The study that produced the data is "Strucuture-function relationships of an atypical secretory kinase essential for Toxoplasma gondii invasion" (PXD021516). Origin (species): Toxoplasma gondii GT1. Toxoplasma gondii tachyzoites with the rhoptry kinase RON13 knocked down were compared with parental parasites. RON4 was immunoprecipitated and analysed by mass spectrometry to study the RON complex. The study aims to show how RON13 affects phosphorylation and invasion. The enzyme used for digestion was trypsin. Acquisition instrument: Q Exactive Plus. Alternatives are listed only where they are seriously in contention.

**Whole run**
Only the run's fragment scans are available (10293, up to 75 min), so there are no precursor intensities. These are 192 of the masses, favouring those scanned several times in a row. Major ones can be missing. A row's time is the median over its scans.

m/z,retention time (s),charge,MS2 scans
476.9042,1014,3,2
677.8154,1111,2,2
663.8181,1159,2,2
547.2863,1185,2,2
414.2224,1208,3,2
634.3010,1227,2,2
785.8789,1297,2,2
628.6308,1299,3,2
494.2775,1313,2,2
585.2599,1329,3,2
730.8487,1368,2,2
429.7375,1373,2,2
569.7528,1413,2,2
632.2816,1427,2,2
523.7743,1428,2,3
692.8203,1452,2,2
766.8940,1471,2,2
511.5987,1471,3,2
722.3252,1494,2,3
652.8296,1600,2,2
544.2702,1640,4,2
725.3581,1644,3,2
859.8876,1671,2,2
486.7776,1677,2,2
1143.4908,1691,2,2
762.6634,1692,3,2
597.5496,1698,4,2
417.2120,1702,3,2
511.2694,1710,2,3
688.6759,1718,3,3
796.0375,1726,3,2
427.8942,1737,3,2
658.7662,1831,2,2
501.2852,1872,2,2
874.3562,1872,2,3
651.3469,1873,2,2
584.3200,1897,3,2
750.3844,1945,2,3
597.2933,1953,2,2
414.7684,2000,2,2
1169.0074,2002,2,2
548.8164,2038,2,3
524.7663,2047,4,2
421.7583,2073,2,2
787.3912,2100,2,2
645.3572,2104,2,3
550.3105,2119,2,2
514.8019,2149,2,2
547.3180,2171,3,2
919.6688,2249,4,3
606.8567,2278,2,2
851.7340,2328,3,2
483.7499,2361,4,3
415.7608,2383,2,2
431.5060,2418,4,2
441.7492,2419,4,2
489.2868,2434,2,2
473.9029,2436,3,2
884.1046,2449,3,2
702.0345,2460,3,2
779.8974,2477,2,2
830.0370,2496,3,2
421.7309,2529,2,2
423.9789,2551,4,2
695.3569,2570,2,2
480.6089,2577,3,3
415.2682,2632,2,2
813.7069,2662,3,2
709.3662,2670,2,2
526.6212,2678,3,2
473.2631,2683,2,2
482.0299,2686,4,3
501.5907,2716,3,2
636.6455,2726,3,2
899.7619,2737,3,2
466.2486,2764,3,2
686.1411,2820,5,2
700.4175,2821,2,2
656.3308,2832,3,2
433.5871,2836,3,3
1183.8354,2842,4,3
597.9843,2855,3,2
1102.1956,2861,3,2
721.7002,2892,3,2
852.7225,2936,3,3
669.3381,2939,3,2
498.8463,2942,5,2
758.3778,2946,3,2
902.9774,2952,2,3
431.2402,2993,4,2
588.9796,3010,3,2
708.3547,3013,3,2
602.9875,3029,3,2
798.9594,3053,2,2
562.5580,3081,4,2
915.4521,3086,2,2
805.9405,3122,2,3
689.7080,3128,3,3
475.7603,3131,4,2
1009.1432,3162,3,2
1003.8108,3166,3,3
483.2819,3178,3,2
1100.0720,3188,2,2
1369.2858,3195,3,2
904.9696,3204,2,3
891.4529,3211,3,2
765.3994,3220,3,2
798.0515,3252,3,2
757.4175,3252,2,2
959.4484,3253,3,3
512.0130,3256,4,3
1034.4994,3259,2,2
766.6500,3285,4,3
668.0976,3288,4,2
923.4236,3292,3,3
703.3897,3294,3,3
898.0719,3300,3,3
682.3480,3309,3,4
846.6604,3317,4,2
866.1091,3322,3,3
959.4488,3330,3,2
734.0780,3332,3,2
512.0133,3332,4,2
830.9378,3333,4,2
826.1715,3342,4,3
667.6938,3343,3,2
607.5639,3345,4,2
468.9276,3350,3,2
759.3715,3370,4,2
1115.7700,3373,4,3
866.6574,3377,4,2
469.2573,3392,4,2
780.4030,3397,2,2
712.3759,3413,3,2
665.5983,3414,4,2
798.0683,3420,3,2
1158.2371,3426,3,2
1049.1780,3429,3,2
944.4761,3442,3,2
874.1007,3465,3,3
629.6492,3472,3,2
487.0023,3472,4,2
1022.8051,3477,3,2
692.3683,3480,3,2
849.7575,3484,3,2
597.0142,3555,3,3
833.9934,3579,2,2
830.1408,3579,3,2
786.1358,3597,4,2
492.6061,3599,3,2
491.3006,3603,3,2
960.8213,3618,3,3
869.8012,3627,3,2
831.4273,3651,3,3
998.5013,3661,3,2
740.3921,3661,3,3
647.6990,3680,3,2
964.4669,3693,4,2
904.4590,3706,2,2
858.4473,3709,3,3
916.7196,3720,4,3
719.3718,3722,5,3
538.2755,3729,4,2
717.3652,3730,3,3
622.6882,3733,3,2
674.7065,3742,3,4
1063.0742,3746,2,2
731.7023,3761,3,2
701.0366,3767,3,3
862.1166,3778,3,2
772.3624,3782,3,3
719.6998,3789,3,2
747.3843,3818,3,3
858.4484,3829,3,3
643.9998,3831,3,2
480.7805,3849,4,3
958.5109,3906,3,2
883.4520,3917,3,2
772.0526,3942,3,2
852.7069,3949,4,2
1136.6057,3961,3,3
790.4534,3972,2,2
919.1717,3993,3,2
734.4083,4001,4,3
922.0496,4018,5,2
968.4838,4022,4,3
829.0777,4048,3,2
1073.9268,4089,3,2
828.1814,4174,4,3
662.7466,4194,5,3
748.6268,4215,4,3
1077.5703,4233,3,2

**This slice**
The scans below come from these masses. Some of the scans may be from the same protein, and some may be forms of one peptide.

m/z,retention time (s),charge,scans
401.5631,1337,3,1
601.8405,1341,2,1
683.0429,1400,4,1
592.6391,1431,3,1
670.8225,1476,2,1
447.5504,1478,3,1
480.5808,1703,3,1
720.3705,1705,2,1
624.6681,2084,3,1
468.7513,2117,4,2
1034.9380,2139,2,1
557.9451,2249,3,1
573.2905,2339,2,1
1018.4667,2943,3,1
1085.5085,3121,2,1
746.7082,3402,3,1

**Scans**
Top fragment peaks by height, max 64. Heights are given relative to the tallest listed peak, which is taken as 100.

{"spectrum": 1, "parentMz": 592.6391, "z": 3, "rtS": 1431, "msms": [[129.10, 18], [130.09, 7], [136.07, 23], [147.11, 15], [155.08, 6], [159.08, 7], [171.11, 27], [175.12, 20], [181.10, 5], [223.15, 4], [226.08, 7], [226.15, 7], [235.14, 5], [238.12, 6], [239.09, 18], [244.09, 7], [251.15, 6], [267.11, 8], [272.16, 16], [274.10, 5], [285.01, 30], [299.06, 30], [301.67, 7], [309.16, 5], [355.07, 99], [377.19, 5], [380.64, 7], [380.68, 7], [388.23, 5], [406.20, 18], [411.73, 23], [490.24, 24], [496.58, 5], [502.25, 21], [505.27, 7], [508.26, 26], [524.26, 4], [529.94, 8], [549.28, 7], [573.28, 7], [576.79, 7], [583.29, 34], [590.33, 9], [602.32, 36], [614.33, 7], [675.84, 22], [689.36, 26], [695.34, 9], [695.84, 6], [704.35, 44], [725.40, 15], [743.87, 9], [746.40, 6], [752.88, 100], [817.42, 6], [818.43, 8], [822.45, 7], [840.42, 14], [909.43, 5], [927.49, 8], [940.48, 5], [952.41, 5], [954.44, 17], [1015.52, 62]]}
Assignments: 175.12 y1 +R, 406.20 y4 +SGS, 505.27 y5 +V, 602.32 y6 +P, 301.67 y6 2+, 689.36 y7 +S, 817.42 y8 +Q, 1015.52 y10 +PT, 508.26 y10 2+, 576.79 y11 2+ +H, 675.84 y13 2+ +PT, 704.35 y14 2+ +G, 752.88 y15 2+ +P, 502.25 y15 3+, 171.11 b2 +LG, 272.16 b3 +T, 695.34 y14-H2O 2+, 695.84 y14-NH3 2+, 743.87 y15-H2O 2+, 155.08 int PG, 159.08 int GT, 490.24 int PGPTH
Sequence: LGTPGPTHPTQSPVSGSR
Confidence: firm, 99%
Source protein: Uncharacterized protein (TGGT1_209108, S7UJL0)

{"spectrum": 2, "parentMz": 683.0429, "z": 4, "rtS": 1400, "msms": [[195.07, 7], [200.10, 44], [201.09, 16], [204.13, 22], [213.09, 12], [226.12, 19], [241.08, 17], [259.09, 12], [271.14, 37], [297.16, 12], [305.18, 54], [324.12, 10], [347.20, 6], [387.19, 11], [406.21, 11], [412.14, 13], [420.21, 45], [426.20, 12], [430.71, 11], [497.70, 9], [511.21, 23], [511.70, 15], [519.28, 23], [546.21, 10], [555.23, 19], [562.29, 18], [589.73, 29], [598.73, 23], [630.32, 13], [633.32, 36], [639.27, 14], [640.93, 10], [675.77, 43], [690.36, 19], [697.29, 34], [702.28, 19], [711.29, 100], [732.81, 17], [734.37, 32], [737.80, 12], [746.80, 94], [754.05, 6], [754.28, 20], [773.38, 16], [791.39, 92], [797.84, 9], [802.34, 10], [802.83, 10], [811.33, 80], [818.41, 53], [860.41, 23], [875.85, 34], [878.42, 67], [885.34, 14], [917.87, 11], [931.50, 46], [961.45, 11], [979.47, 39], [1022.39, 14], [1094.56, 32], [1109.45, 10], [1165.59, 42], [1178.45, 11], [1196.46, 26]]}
Assignments: 204.13 y2 +GK, 305.18 y3 +T, 420.21 y4 +D, 519.28 y5 +V, 633.32 y6 +N, 734.37 y7 +T, 791.39 y8 +G, 878.42 y9 +S, 979.47 y10 +T, 412.14 b4, 511.21 b5 +V, 639.27 b6 +Q, 754.28 b7 +D, 885.34 b8 +M, 1022.39 b9 +H, 511.70 b9 2+, 1196.46 b11 +SS, 598.73 b11 2+, 675.77 b13 2+ +PG, 711.29 b14 2+ +A, 746.80 b15 2+ +A, 811.33 b16 2+ +E, 875.85 b17 2+ +E, 773.38 y8-H2O, 387.19 y8-H2O 2+, 860.41 y9-H2O, 430.71 y9-H2O 2+, 961.45 y10-H2O, 546.21 b10-H2O 2+, 1178.45 b11-H2O, 589.73 b11-H2O 2+, 702.28 b14-H2O 2+, 737.80 b15-H2O 2+, 802.83 b16-NH3 2+, 917.87 b18-NH3 2+, 200.10 int GAA, 201.09 int AE, 226.12 int PGA, 241.08 int EE-H2O, 259.09 int EE, 297.16 int PGAA, 426.20 int PGAAE
Sequence: GC[Carbamidomethyl]GHVQDMHSSPGAAEETSGTNVDTGK
Confidence: firm, 99%
Source protein: Tsp1 domain TSP12 (Precursor),related protein (TGGT1_279420, S7UHN0)

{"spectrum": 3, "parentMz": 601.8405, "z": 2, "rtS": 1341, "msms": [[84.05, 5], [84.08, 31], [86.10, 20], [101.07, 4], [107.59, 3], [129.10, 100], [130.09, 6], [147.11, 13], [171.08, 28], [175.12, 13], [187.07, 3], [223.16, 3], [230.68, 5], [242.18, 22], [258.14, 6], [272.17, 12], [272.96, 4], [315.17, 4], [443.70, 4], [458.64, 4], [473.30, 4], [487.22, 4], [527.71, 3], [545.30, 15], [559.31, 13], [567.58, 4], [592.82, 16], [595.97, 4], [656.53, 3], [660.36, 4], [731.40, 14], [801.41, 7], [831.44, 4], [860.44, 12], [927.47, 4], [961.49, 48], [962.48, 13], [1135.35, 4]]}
Assignments: 175.12 y1 +R, 559.31 y5, 660.36 y6 +T, 731.40 y7 +A, 860.44 y8 +E, 961.49 y9 +T, 545.30 y10 2+ +K, 242.18 b2 +IK, 592.82 p-H2O 2+, 84.05 imm. E-H2O, 84.08 imm. K-NH3, 86.10 imm. L/I
Sequence: IKTEATPLSSR
Confidence: firm, 99%
Source protein: Tsp1 domain TSP12 (Precursor),related protein (TGGT1_279420, S7UHN0)

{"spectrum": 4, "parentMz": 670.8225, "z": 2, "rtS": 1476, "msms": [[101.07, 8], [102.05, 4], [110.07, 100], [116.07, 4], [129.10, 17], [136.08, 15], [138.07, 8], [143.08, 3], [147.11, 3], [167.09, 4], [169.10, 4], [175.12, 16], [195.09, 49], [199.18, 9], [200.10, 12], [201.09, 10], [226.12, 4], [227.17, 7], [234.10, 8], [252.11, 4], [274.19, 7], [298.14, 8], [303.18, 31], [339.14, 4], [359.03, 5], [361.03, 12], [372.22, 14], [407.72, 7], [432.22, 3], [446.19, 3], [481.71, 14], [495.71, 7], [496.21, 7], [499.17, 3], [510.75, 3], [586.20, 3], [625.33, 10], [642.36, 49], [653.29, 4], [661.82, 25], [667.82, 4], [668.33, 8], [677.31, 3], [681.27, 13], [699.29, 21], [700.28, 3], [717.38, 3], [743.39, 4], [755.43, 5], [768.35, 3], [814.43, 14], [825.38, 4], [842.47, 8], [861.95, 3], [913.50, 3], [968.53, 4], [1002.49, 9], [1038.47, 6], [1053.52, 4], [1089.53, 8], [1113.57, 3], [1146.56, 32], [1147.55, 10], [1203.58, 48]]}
Assignments: 175.12 y1 +R, 303.18 y2 +Q, 432.22 y3 +E, 642.36 y5 +PL, 755.43 y6 +I, 842.47 y7 +S, 1002.49 y8 +C[Carbamidomethyl], 1089.53 y9 +S, 1146.56 y10 +G, 1203.58 y11 +G, 195.09 b2 +HG, 252.11 b3 +G, 339.14 b4 +S, 499.17 b5 +C[Carbamidomethyl], 586.20 b6 +S, 699.29 b7 +I, 1038.47 b10 +PLE, 625.33 y5-NH3, 234.10 b3-H2O, 681.27 b7-H2O, 167.09 a2, 661.82 p-H2O 2+, 101.07 imm. Q, 102.05 imm. E, 110.07 imm. H
Sequence: HGGSC[Carbamidomethyl]SIPLEQR
Confidence: firm, 99%
Source protein: Tsp1 domain TSP12 (Precursor),related protein (TGGT1_279420, S7UHN0)

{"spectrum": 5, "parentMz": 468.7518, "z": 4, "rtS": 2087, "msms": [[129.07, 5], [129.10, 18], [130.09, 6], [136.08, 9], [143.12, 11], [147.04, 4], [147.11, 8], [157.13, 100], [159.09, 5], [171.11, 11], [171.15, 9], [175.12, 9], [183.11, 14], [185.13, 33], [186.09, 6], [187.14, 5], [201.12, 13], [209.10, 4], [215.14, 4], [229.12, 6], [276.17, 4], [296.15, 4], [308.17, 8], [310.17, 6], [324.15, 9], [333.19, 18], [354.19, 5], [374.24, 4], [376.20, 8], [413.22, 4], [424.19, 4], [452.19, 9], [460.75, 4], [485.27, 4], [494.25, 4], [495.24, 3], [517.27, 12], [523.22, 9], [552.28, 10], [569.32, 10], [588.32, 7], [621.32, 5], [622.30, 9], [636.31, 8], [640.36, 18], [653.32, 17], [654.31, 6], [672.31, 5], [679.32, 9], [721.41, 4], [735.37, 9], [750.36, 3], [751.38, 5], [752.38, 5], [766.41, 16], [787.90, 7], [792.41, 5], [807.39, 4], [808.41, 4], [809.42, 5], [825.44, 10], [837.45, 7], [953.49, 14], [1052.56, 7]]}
Assignments: 147.11 y1 +K, 333.19 y2 +W, 569.32 y4 +VH, 640.36 y5 +A, 825.44 y7 +GQ, 413.22 y7 2+, 953.49 y9 +GA, 1052.56 y10 +V, 752.38 y14 2+, 787.90 y15 2+ +A, 185.13 b2 +AI, 129.10 y1-H2O, 130.09 y1-NH3, 751.38 y6-NH3, 376.20 y6-NH3 2+, 808.41 y7-NH3, 157.13 a2, 129.07 int GA, 143.12 int AV-CO, 171.11 int AV, 186.09 int GQ, 209.10 int HA, 296.15 int HW-CO, 308.17 int HAV, 324.15 int HW, 452.19 int AENH, 494.25 int AVHW, 159.09 imm. W
Sequence: AILAENHAVGAGQAVHWK
Confidence: firm, 99%
Source protein: Tsp1 domain TSP12 (Precursor),related protein (TGGT1_279420, S7UHN0)

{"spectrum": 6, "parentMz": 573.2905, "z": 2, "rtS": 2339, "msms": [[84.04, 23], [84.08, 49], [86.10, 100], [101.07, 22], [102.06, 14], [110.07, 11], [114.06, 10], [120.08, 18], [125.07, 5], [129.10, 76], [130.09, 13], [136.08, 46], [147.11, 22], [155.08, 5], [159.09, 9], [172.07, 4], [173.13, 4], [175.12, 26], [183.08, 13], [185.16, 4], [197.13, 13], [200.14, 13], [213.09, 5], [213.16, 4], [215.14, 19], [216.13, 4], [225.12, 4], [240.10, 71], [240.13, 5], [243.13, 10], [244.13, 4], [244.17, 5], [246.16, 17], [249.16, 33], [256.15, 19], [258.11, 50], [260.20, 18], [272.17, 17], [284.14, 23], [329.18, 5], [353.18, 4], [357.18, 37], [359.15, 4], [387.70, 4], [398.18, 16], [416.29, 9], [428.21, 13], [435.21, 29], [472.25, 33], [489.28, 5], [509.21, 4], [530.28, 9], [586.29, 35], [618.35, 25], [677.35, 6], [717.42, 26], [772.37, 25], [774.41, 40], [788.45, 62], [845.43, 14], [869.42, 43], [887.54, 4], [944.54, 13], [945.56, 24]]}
Assignments: 175.12 y1 +R, 246.16 y2 +A, 472.25 y4 +PE, 586.29 y5 +N, 772.37 y6 +W, 869.42 y7 +P, 435.21 y7 2+, 249.16 a2, 398.18 int PWN, 84.04 imm. E-H2O, 86.10 imm. L/I, 102.06 imm. E, 136.08 imm. Y, 159.09 imm. W
Sequence: LYPWNPEAR
Confidence: firm, 99%
Source protein: Tsp1 domain TSP12 (Precursor),related protein (TGGT1_279420, S7UHN0)

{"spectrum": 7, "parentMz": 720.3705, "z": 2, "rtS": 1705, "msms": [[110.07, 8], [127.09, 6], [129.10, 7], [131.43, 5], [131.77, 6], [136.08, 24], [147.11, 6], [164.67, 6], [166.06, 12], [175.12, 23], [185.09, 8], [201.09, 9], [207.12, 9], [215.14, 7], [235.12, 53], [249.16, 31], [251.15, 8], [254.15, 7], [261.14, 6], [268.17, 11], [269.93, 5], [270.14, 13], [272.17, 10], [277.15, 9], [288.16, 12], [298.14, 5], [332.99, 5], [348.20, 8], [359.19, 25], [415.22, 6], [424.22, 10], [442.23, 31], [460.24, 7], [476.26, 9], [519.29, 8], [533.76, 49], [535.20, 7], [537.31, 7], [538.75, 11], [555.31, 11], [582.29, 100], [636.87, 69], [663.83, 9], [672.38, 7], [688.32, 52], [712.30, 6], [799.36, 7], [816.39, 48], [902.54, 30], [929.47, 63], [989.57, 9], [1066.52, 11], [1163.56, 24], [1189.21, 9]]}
Assignments: 175.12 y1 +R, 688.32 y6, 816.39 y7 +Q, 929.47 y8 +L, 1066.52 y9 +H, 533.76 y9 2+, 1163.56 y10 +P, 582.29 y10 2+, 663.83 y11 2+ +Y, 277.15 b2 +IY, 799.36 y7-NH3, 249.16 a2, 201.09 int AE, 207.12 int PH-CO, 235.12 int PH, 251.15 int HL, 348.20 int PHL, 476.26 int PHLQ, 110.07 imm. H, 136.08 imm. Y
Sequence: IYPHLQPESAER
Confidence: firm, 99%
Source protein: Tsp1 domain TSP12 (Precursor),related protein (TGGT1_279420, S7UHN0)

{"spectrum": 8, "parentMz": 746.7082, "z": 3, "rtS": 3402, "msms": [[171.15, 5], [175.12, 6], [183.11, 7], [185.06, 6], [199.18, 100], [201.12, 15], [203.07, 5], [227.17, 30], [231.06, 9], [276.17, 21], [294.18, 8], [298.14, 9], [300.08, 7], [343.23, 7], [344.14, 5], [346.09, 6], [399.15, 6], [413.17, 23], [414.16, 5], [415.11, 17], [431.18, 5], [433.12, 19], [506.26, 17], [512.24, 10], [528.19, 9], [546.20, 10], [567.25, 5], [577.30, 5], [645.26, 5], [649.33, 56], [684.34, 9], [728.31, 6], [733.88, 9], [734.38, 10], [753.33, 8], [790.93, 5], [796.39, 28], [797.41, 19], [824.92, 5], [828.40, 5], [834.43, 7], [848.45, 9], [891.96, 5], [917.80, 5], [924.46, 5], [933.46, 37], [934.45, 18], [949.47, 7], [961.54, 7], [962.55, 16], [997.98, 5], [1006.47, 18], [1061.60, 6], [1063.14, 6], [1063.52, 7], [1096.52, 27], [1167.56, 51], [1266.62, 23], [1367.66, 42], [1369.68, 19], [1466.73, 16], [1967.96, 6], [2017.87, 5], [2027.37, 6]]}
Assignments: 175.12 y1 +R, 276.17 y2 +T, 649.33 y5 +PFE, 796.39 y6 +F, 933.46 y7 +H, 1096.52 y8 +Y, 1167.56 y9 +A, 1266.62 y10 +V, 1367.66 y11 +T, 684.34 y11 2+, 1466.73 y12 +V, 733.88 y12 2+, 1006.47 y17 2+, 227.17 b2 +LL, 824.92 y14-H2O 2+, 199.18 a2, 183.11 int SL-H2O, 185.06 int DS-H2O, 201.12 int SL, 203.07 int DS, 231.06 int DD, 344.14 int LDD, 346.09 int DDD, 433.12 int DDDS, 734.38 y12 2+ isotope
Sequence: LLDDDSLVTVAYHFPFETR
Confidence: firm, 99%
Source protein: Tsp1 domain TSP12 (Precursor),related protein (TGGT1_279420, S7UHN0)

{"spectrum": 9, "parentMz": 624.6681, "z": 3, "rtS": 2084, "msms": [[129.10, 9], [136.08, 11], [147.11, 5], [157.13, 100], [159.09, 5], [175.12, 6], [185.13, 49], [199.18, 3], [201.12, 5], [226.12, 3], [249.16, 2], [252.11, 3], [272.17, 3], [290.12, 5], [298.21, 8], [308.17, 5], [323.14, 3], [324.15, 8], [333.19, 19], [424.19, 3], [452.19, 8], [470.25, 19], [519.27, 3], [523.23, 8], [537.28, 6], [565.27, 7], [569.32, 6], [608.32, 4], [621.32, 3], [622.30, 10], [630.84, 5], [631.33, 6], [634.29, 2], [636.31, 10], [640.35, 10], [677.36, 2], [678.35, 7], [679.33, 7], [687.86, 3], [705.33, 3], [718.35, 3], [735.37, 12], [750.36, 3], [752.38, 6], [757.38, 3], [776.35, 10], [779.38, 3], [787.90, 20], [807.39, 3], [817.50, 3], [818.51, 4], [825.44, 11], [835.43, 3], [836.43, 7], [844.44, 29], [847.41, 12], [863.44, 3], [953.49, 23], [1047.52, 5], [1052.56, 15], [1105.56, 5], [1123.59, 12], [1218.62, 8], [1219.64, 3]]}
The same neutral mass as scan 5, in a different charge state and at about the same time. Shared peaks include that scan's y2, y4, y5, y7, y9, y10, y14 2+ and y15 2+.
Assignments: 147.11 y1 +K, 333.19 y2 +W, 470.25 y3 +H, 569.32 y4 +V, 640.35 y5 +A, 825.44 y7 +GQ, 953.49 y9 +GA, 1052.56 y10 +V, 1123.59 y11 +A, 630.84 y12 2+ +H, 687.86 y13 2+ +N, 752.38 y14 2+ +E, 787.90 y15 2+ +A, 844.44 y16 2+ +L, 185.13 b2 +AI, 298.21 b3 +L, 863.44 b17 2+, 129.10 y1-H2O, 679.33 y13-NH3 2+, 779.38 y15-NH3 2+, 835.43 y16-H2O 2+, 608.32 b13-NH3 2+, 157.13 a2, 252.11 int NH, 308.17 int HAV, 323.14 int NHA, 324.15 int HW, 452.19 int AENH, 159.09 imm. W, 631.33 y12 2+ isotope
Sequence: AILAENHAVGAGQAVHWK
Confidence: firm, 99%
Source protein: Tsp1 domain TSP12 (Precursor),related protein (TGGT1_279420, S7UHN0)
Probably mixed in: MASLAAADAC[Carbamidomethyl]IR (2+), giving 175.12 y1, 290.12 b3, 519.27 y4, 634.29 y5, 705.33 y6, 847.41 y8, 1047.52 y10

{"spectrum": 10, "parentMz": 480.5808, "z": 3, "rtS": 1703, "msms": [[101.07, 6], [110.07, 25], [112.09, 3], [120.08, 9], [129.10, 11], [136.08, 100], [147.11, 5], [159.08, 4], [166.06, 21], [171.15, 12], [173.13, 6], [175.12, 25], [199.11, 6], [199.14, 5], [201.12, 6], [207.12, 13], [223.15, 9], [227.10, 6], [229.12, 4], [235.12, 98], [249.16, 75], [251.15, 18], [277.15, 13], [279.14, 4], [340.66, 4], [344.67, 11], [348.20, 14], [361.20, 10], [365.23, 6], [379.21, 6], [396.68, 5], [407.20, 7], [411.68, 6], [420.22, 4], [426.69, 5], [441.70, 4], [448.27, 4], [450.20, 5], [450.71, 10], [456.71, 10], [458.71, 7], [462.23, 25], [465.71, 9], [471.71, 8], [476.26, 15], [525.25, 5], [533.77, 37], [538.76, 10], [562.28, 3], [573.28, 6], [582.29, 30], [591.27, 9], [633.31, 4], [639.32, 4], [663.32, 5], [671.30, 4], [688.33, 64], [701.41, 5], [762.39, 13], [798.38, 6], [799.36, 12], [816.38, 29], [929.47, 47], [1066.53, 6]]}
The same neutral mass as scan 7, at another charge and at about the same time. Recurring here: scan 7's b2, y1, y6, y7, y8, y9, y9 2+ and y10 2+.
Assignments: 175.12 y1 +R, 462.23 y4 +SAE, 591.27 y5 +E, 688.33 y6 +P, 344.67 y6 2+, 816.38 y7 +Q, 929.47 y8 +L, 1066.53 y9 +H, 533.77 y9 2+, 582.29 y10 2+ +P, 277.15 b2 +IY, 633.31 b11 2+, 671.30 y6-NH3, 798.38 y7-H2O, 799.36 y7-NH3, 525.25 y9-NH3 2+, 249.16 a2, 159.08 int SA, 199.11 int PE-CO, 207.12 int PH-CO, 223.15 int HL-CO, 227.10 int PE, 235.12 int PH, 251.15 int HL, 348.20 int PHL, 379.21 int HLQ, 476.26 int PHLQ, 101.07 imm. Q, 110.07 imm. H, 112.09 imm. R-NH3, 136.08 imm. Y
Sequence: IYPHLQPESAER
Confidence: firm, 99%
Source protein: Tsp1 domain TSP12 (Precursor),related protein (TGGT1_279420, S7UHN0)

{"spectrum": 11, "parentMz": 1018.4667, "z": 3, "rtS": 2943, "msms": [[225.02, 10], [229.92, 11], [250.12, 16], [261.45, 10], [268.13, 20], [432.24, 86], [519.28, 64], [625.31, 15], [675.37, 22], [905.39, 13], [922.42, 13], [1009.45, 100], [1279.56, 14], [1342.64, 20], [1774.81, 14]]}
Assignments: 432.24 y4, 519.28 y5 +S, 675.37 y7 +GV, 922.42 y9 +SC[Carbamidomethyl], 1009.45 y10 +S, 1342.64 y13 +GYI, 1774.81 y17, 1279.56 b11, 905.39 y9-NH3
Sequence: ELYNENAC[Carbamidomethyl]ATLPTSFGYISSC[Carbamidomethyl]GVSPSTK
Confidence: good, 90%
Source protein: Tsp1 domain TSP12 (Precursor),related protein (TGGT1_279420, S7UHN0)

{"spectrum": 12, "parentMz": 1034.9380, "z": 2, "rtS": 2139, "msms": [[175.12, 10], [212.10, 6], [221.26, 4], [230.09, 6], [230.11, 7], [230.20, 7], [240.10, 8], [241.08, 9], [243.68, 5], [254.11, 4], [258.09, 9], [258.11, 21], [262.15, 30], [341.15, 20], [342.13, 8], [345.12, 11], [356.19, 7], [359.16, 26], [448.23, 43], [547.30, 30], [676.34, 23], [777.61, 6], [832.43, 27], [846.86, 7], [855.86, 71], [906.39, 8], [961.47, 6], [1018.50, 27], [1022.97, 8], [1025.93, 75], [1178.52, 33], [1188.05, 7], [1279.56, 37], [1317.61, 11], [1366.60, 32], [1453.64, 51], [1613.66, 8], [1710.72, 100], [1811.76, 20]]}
Assignments: 175.12 y1 +R, 262.15 y2 +S, 448.23 y3 +W, 547.30 y4 +V, 676.34 y5 +E, 832.43 y7 +GV, 961.47 y8 +E, 1018.50 y9 +G, 1178.52 y10 +C[Carbamidomethyl], 1279.56 y11 +T, 1366.60 y12 +S, 1453.64 y13 +S, 1613.66 y14 +C[Carbamidomethyl], 1710.72 y15 +P, 855.86 y15 2+, 1811.76 y16 +T, 906.39 y16 2+, 258.11 b2 +QE, 359.16 b3 +T, 846.86 y15-H2O 2+, 240.10 b2-H2O, 241.08 b2-NH3, 341.15 b3-H2O, 342.13 b3-NH3, 230.11 a2, 1025.93 p-H2O 2+, 345.12 int PC[Carbamidomethyl]S
Sequence: QETPC[Carbamidomethyl]SSTC[Carbamidomethyl]GEGVEVWSR
Confidence: firm, 99%
Source protein: Tsp1 domain TSP12 (Precursor),related protein (TGGT1_279420, S7UHN0)

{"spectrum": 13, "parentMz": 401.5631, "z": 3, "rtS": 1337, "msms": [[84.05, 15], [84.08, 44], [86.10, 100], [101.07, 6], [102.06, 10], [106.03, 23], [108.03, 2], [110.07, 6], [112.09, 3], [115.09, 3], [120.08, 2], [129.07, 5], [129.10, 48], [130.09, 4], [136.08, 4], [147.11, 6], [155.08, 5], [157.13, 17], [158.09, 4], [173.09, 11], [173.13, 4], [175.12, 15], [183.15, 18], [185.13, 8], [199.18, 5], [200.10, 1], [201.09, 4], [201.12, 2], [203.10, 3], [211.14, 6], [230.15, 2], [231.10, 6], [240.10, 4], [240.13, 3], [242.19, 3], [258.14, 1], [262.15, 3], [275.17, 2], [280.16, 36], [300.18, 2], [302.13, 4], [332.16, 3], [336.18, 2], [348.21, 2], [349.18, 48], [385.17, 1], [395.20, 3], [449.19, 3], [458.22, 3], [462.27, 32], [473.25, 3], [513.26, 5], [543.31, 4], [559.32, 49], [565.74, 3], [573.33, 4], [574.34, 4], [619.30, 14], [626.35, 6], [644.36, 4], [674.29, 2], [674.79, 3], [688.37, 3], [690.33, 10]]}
Same neutral mass as scan 3, at another charge and at about the same time. Recurring here: that scan's b2, y1 and y5.
Assignments: 175.12 y1 +R, 262.15 y2 +S, 349.18 y3 +S, 462.27 y4 +L, 559.32 y5 +P, 280.16 y5 2+, 242.19 b2 +IK, 543.31 b5 +TEA, 644.36 b6 +T, 158.09 y1-NH3, 332.16 y3-NH3, 626.35 b6-H2O, 155.08 int AT-H2O, 173.09 int AT, 173.13 int LS-CO, 183.15 int PL-CO, 201.09 int EA, 201.12 int LS, 203.10 int TE-CO, 211.14 int PL, 230.15 int KT, 231.10 int TE, 302.13 int TEA, 84.05 imm. E-H2O, 84.08 imm. K-NH3, 86.10 imm. L/I, 102.06 imm. E, 112.09 imm. R-NH3
Sequence: IKTEATPLSSR
Confidence: firm, 98%
Source protein: Tsp1 domain TSP12 (Precursor),related protein (TGGT1_279420, S7UHN0)

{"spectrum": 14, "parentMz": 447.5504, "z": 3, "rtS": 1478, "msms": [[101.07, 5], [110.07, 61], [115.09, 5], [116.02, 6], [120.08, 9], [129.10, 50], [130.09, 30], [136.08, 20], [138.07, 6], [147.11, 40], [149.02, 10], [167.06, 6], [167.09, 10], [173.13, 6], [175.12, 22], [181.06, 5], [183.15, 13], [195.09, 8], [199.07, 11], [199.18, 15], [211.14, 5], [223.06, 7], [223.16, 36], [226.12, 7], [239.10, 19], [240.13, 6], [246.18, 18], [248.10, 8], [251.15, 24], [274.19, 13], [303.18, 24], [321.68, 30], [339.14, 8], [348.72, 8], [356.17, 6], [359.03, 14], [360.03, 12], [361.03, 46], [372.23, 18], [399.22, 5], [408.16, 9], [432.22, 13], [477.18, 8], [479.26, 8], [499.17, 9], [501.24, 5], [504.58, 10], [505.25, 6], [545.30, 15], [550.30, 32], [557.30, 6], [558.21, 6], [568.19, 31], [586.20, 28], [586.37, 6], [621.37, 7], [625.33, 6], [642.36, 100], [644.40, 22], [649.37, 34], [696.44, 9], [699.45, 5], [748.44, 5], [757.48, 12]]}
The same neutral mass as scan 4, in a different charge state and at about the same time. Shared peaks include that scan's b2, b4, b5, b6, y1, y2, y3 and y5.
Assignments: 175.12 y1 +R, 303.18 y2 +Q, 432.22 y3 +E, 545.30 y4 +L, 642.36 y5 +P, 321.68 y5 2+, 195.09 b2 +HG, 339.14 b4 +GS, 499.17 b5 +C[Carbamidomethyl], 586.20 b6 +S, 625.33 y5-NH3, 568.19 b6-H2O, 167.09 a2, 558.21 a6, 101.07 imm. Q, 110.07 imm. H
Sequence: HGGSC[Carbamidomethyl]SIPLEQR
Confidence: firm, 99%
Source protein: Tsp1 domain TSP12 (Precursor),related protein (TGGT1_279420, S7UHN0)

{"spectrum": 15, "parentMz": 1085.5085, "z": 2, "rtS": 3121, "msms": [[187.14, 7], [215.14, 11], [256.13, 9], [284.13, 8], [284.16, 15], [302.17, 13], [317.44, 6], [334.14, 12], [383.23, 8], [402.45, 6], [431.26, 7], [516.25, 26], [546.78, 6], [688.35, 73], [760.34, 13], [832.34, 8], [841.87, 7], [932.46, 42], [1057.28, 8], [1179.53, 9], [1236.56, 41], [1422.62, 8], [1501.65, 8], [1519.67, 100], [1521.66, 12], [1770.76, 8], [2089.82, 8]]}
Assignments: 431.26 y5, 688.35 y7 +PC[Carbamidomethyl], 932.46 y9 +PF, 1179.53 y11 +SC[Carbamidomethyl], 1236.56 y12 +G, 1422.62 y13 +W, 1519.67 y14 +P, 760.34 y14 2+, 841.87 y15 2+ +Y, 215.14 b2 +TL, 302.17 b3 +S, 1501.65 y14-H2O, 284.16 b3-H2O, 383.23 b4-H2O, 187.14 a2
Sequence: TLSVSYPWGSC[Carbamidomethyl]PFPC[Carbamidomethyl]GGLGK
Confidence: firm, 99%
Source protein: Tsp1 domain TSP12 (Precursor),related protein (TGGT1_279420, S7UHN0)

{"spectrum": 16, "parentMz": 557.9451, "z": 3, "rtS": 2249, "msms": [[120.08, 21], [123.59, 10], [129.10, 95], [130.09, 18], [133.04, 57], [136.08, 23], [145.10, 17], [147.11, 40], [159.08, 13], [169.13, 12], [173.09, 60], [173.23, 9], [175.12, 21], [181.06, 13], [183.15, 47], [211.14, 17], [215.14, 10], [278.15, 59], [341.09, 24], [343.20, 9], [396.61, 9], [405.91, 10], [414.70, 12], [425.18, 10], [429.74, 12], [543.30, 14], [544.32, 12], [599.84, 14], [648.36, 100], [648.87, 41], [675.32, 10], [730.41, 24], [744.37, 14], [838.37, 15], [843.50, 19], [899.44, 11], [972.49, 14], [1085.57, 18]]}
Assignments: 147.11 y1 +K, 744.37 y6, 972.49 y8 +DI, 1085.57 y9 +L, 543.30 y9 2+, 599.84 y10 2+ +L, 648.36 y11 2+ +P, 129.10 y1-H2O, 130.09 y1-NH3, 133.04 imm. C(cam)
Sequence: ESC[Carbamidomethyl]PLLDIC[Carbamidomethyl]RPSPK
Confidence: good, 90%
Source protein: Uncharacterized protein (TGGT1_235340, S7URJ0)

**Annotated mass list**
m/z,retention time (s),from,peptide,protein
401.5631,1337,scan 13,IKTEATPLSSR,"Tsp1 domain TSP12 (Precursor),related protein (S7UHN0)"
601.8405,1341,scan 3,IKTEATPLSSR,"Tsp1 domain TSP12 (Precursor),related protein (S7UHN0)"
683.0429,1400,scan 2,GC[Carbamidomethyl]GHVQDMHSSPGAAEETSGTNVDTGK,"Tsp1 domain TSP12 (Precursor),related protein (S7UHN0)"
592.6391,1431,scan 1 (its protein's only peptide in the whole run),LGTPGPTHPTQSPVSGSR,Uncharacterized protein (S7UJL0) (rests on one peptide)
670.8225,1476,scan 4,HGGSC[Carbamidomethyl]SIPLEQR,"Tsp1 domain TSP12 (Precursor),related protein (S7UHN0)"
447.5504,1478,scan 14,HGGSC[Carbamidomethyl]SIPLEQR,"Tsp1 domain TSP12 (Precursor),related protein (S7UHN0)"
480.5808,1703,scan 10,IYPHLQPESAER,"Tsp1 domain TSP12 (Precursor),related protein (S7UHN0)"
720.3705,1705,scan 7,IYPHLQPESAER,"Tsp1 domain TSP12 (Precursor),related protein (S7UHN0)"
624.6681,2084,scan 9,AILAENHAVGAGQAVHWK,"Tsp1 domain TSP12 (Precursor),related protein (S7UHN0)"
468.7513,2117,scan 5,AILAENHAVGAGQAVHWK,"Tsp1 domain TSP12 (Precursor),related protein (S7UHN0)"
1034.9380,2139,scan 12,QETPC[Carbamidomethyl]SSTC[Carbamidomethyl]GEGVEVWSR,"Tsp1 domain TSP12 (Precursor),related protein (S7UHN0)"
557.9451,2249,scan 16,ESC[Carbamidomethyl]PLLDIC[Carbamidomethyl]RPSPK,Uncharacterized protein (S7URJ0)
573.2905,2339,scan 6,LYPWNPEAR,"Tsp1 domain TSP12 (Precursor),related protein (S7UHN0)"
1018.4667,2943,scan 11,ELYNENAC[Carbamidomethyl]ATLPTSFGYISSC[Carbamidomethyl]GVSPSTK,"Tsp1 domain TSP12 (Precursor),related protein (S7UHN0)"
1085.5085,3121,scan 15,TLSVSYPWGSC[Carbamidomethyl]PFPC[Carbamidomethyl]GGLGK,"Tsp1 domain TSP12 (Precursor),related protein (S7UHN0)"
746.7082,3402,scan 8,LLDDDSLVTVAYHFPFETR,"Tsp1 domain TSP12 (Precursor),related protein (S7UHN0)"

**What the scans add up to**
- Scans 2, 3, 4, 5, 6, 7, 8, 9, 10, 11, 12, 13, 14 and 15: 10 peptides of Tsp1 domain TSP12 (Precursor),related protein (TGGT1_279420, S7UHN0). These scans cover residues 468-486, 617-634, 707-715, 754-773, 890-907, 961-988, 1015-1026, 1124-1135 and 1149-1186 of its 1329 residues.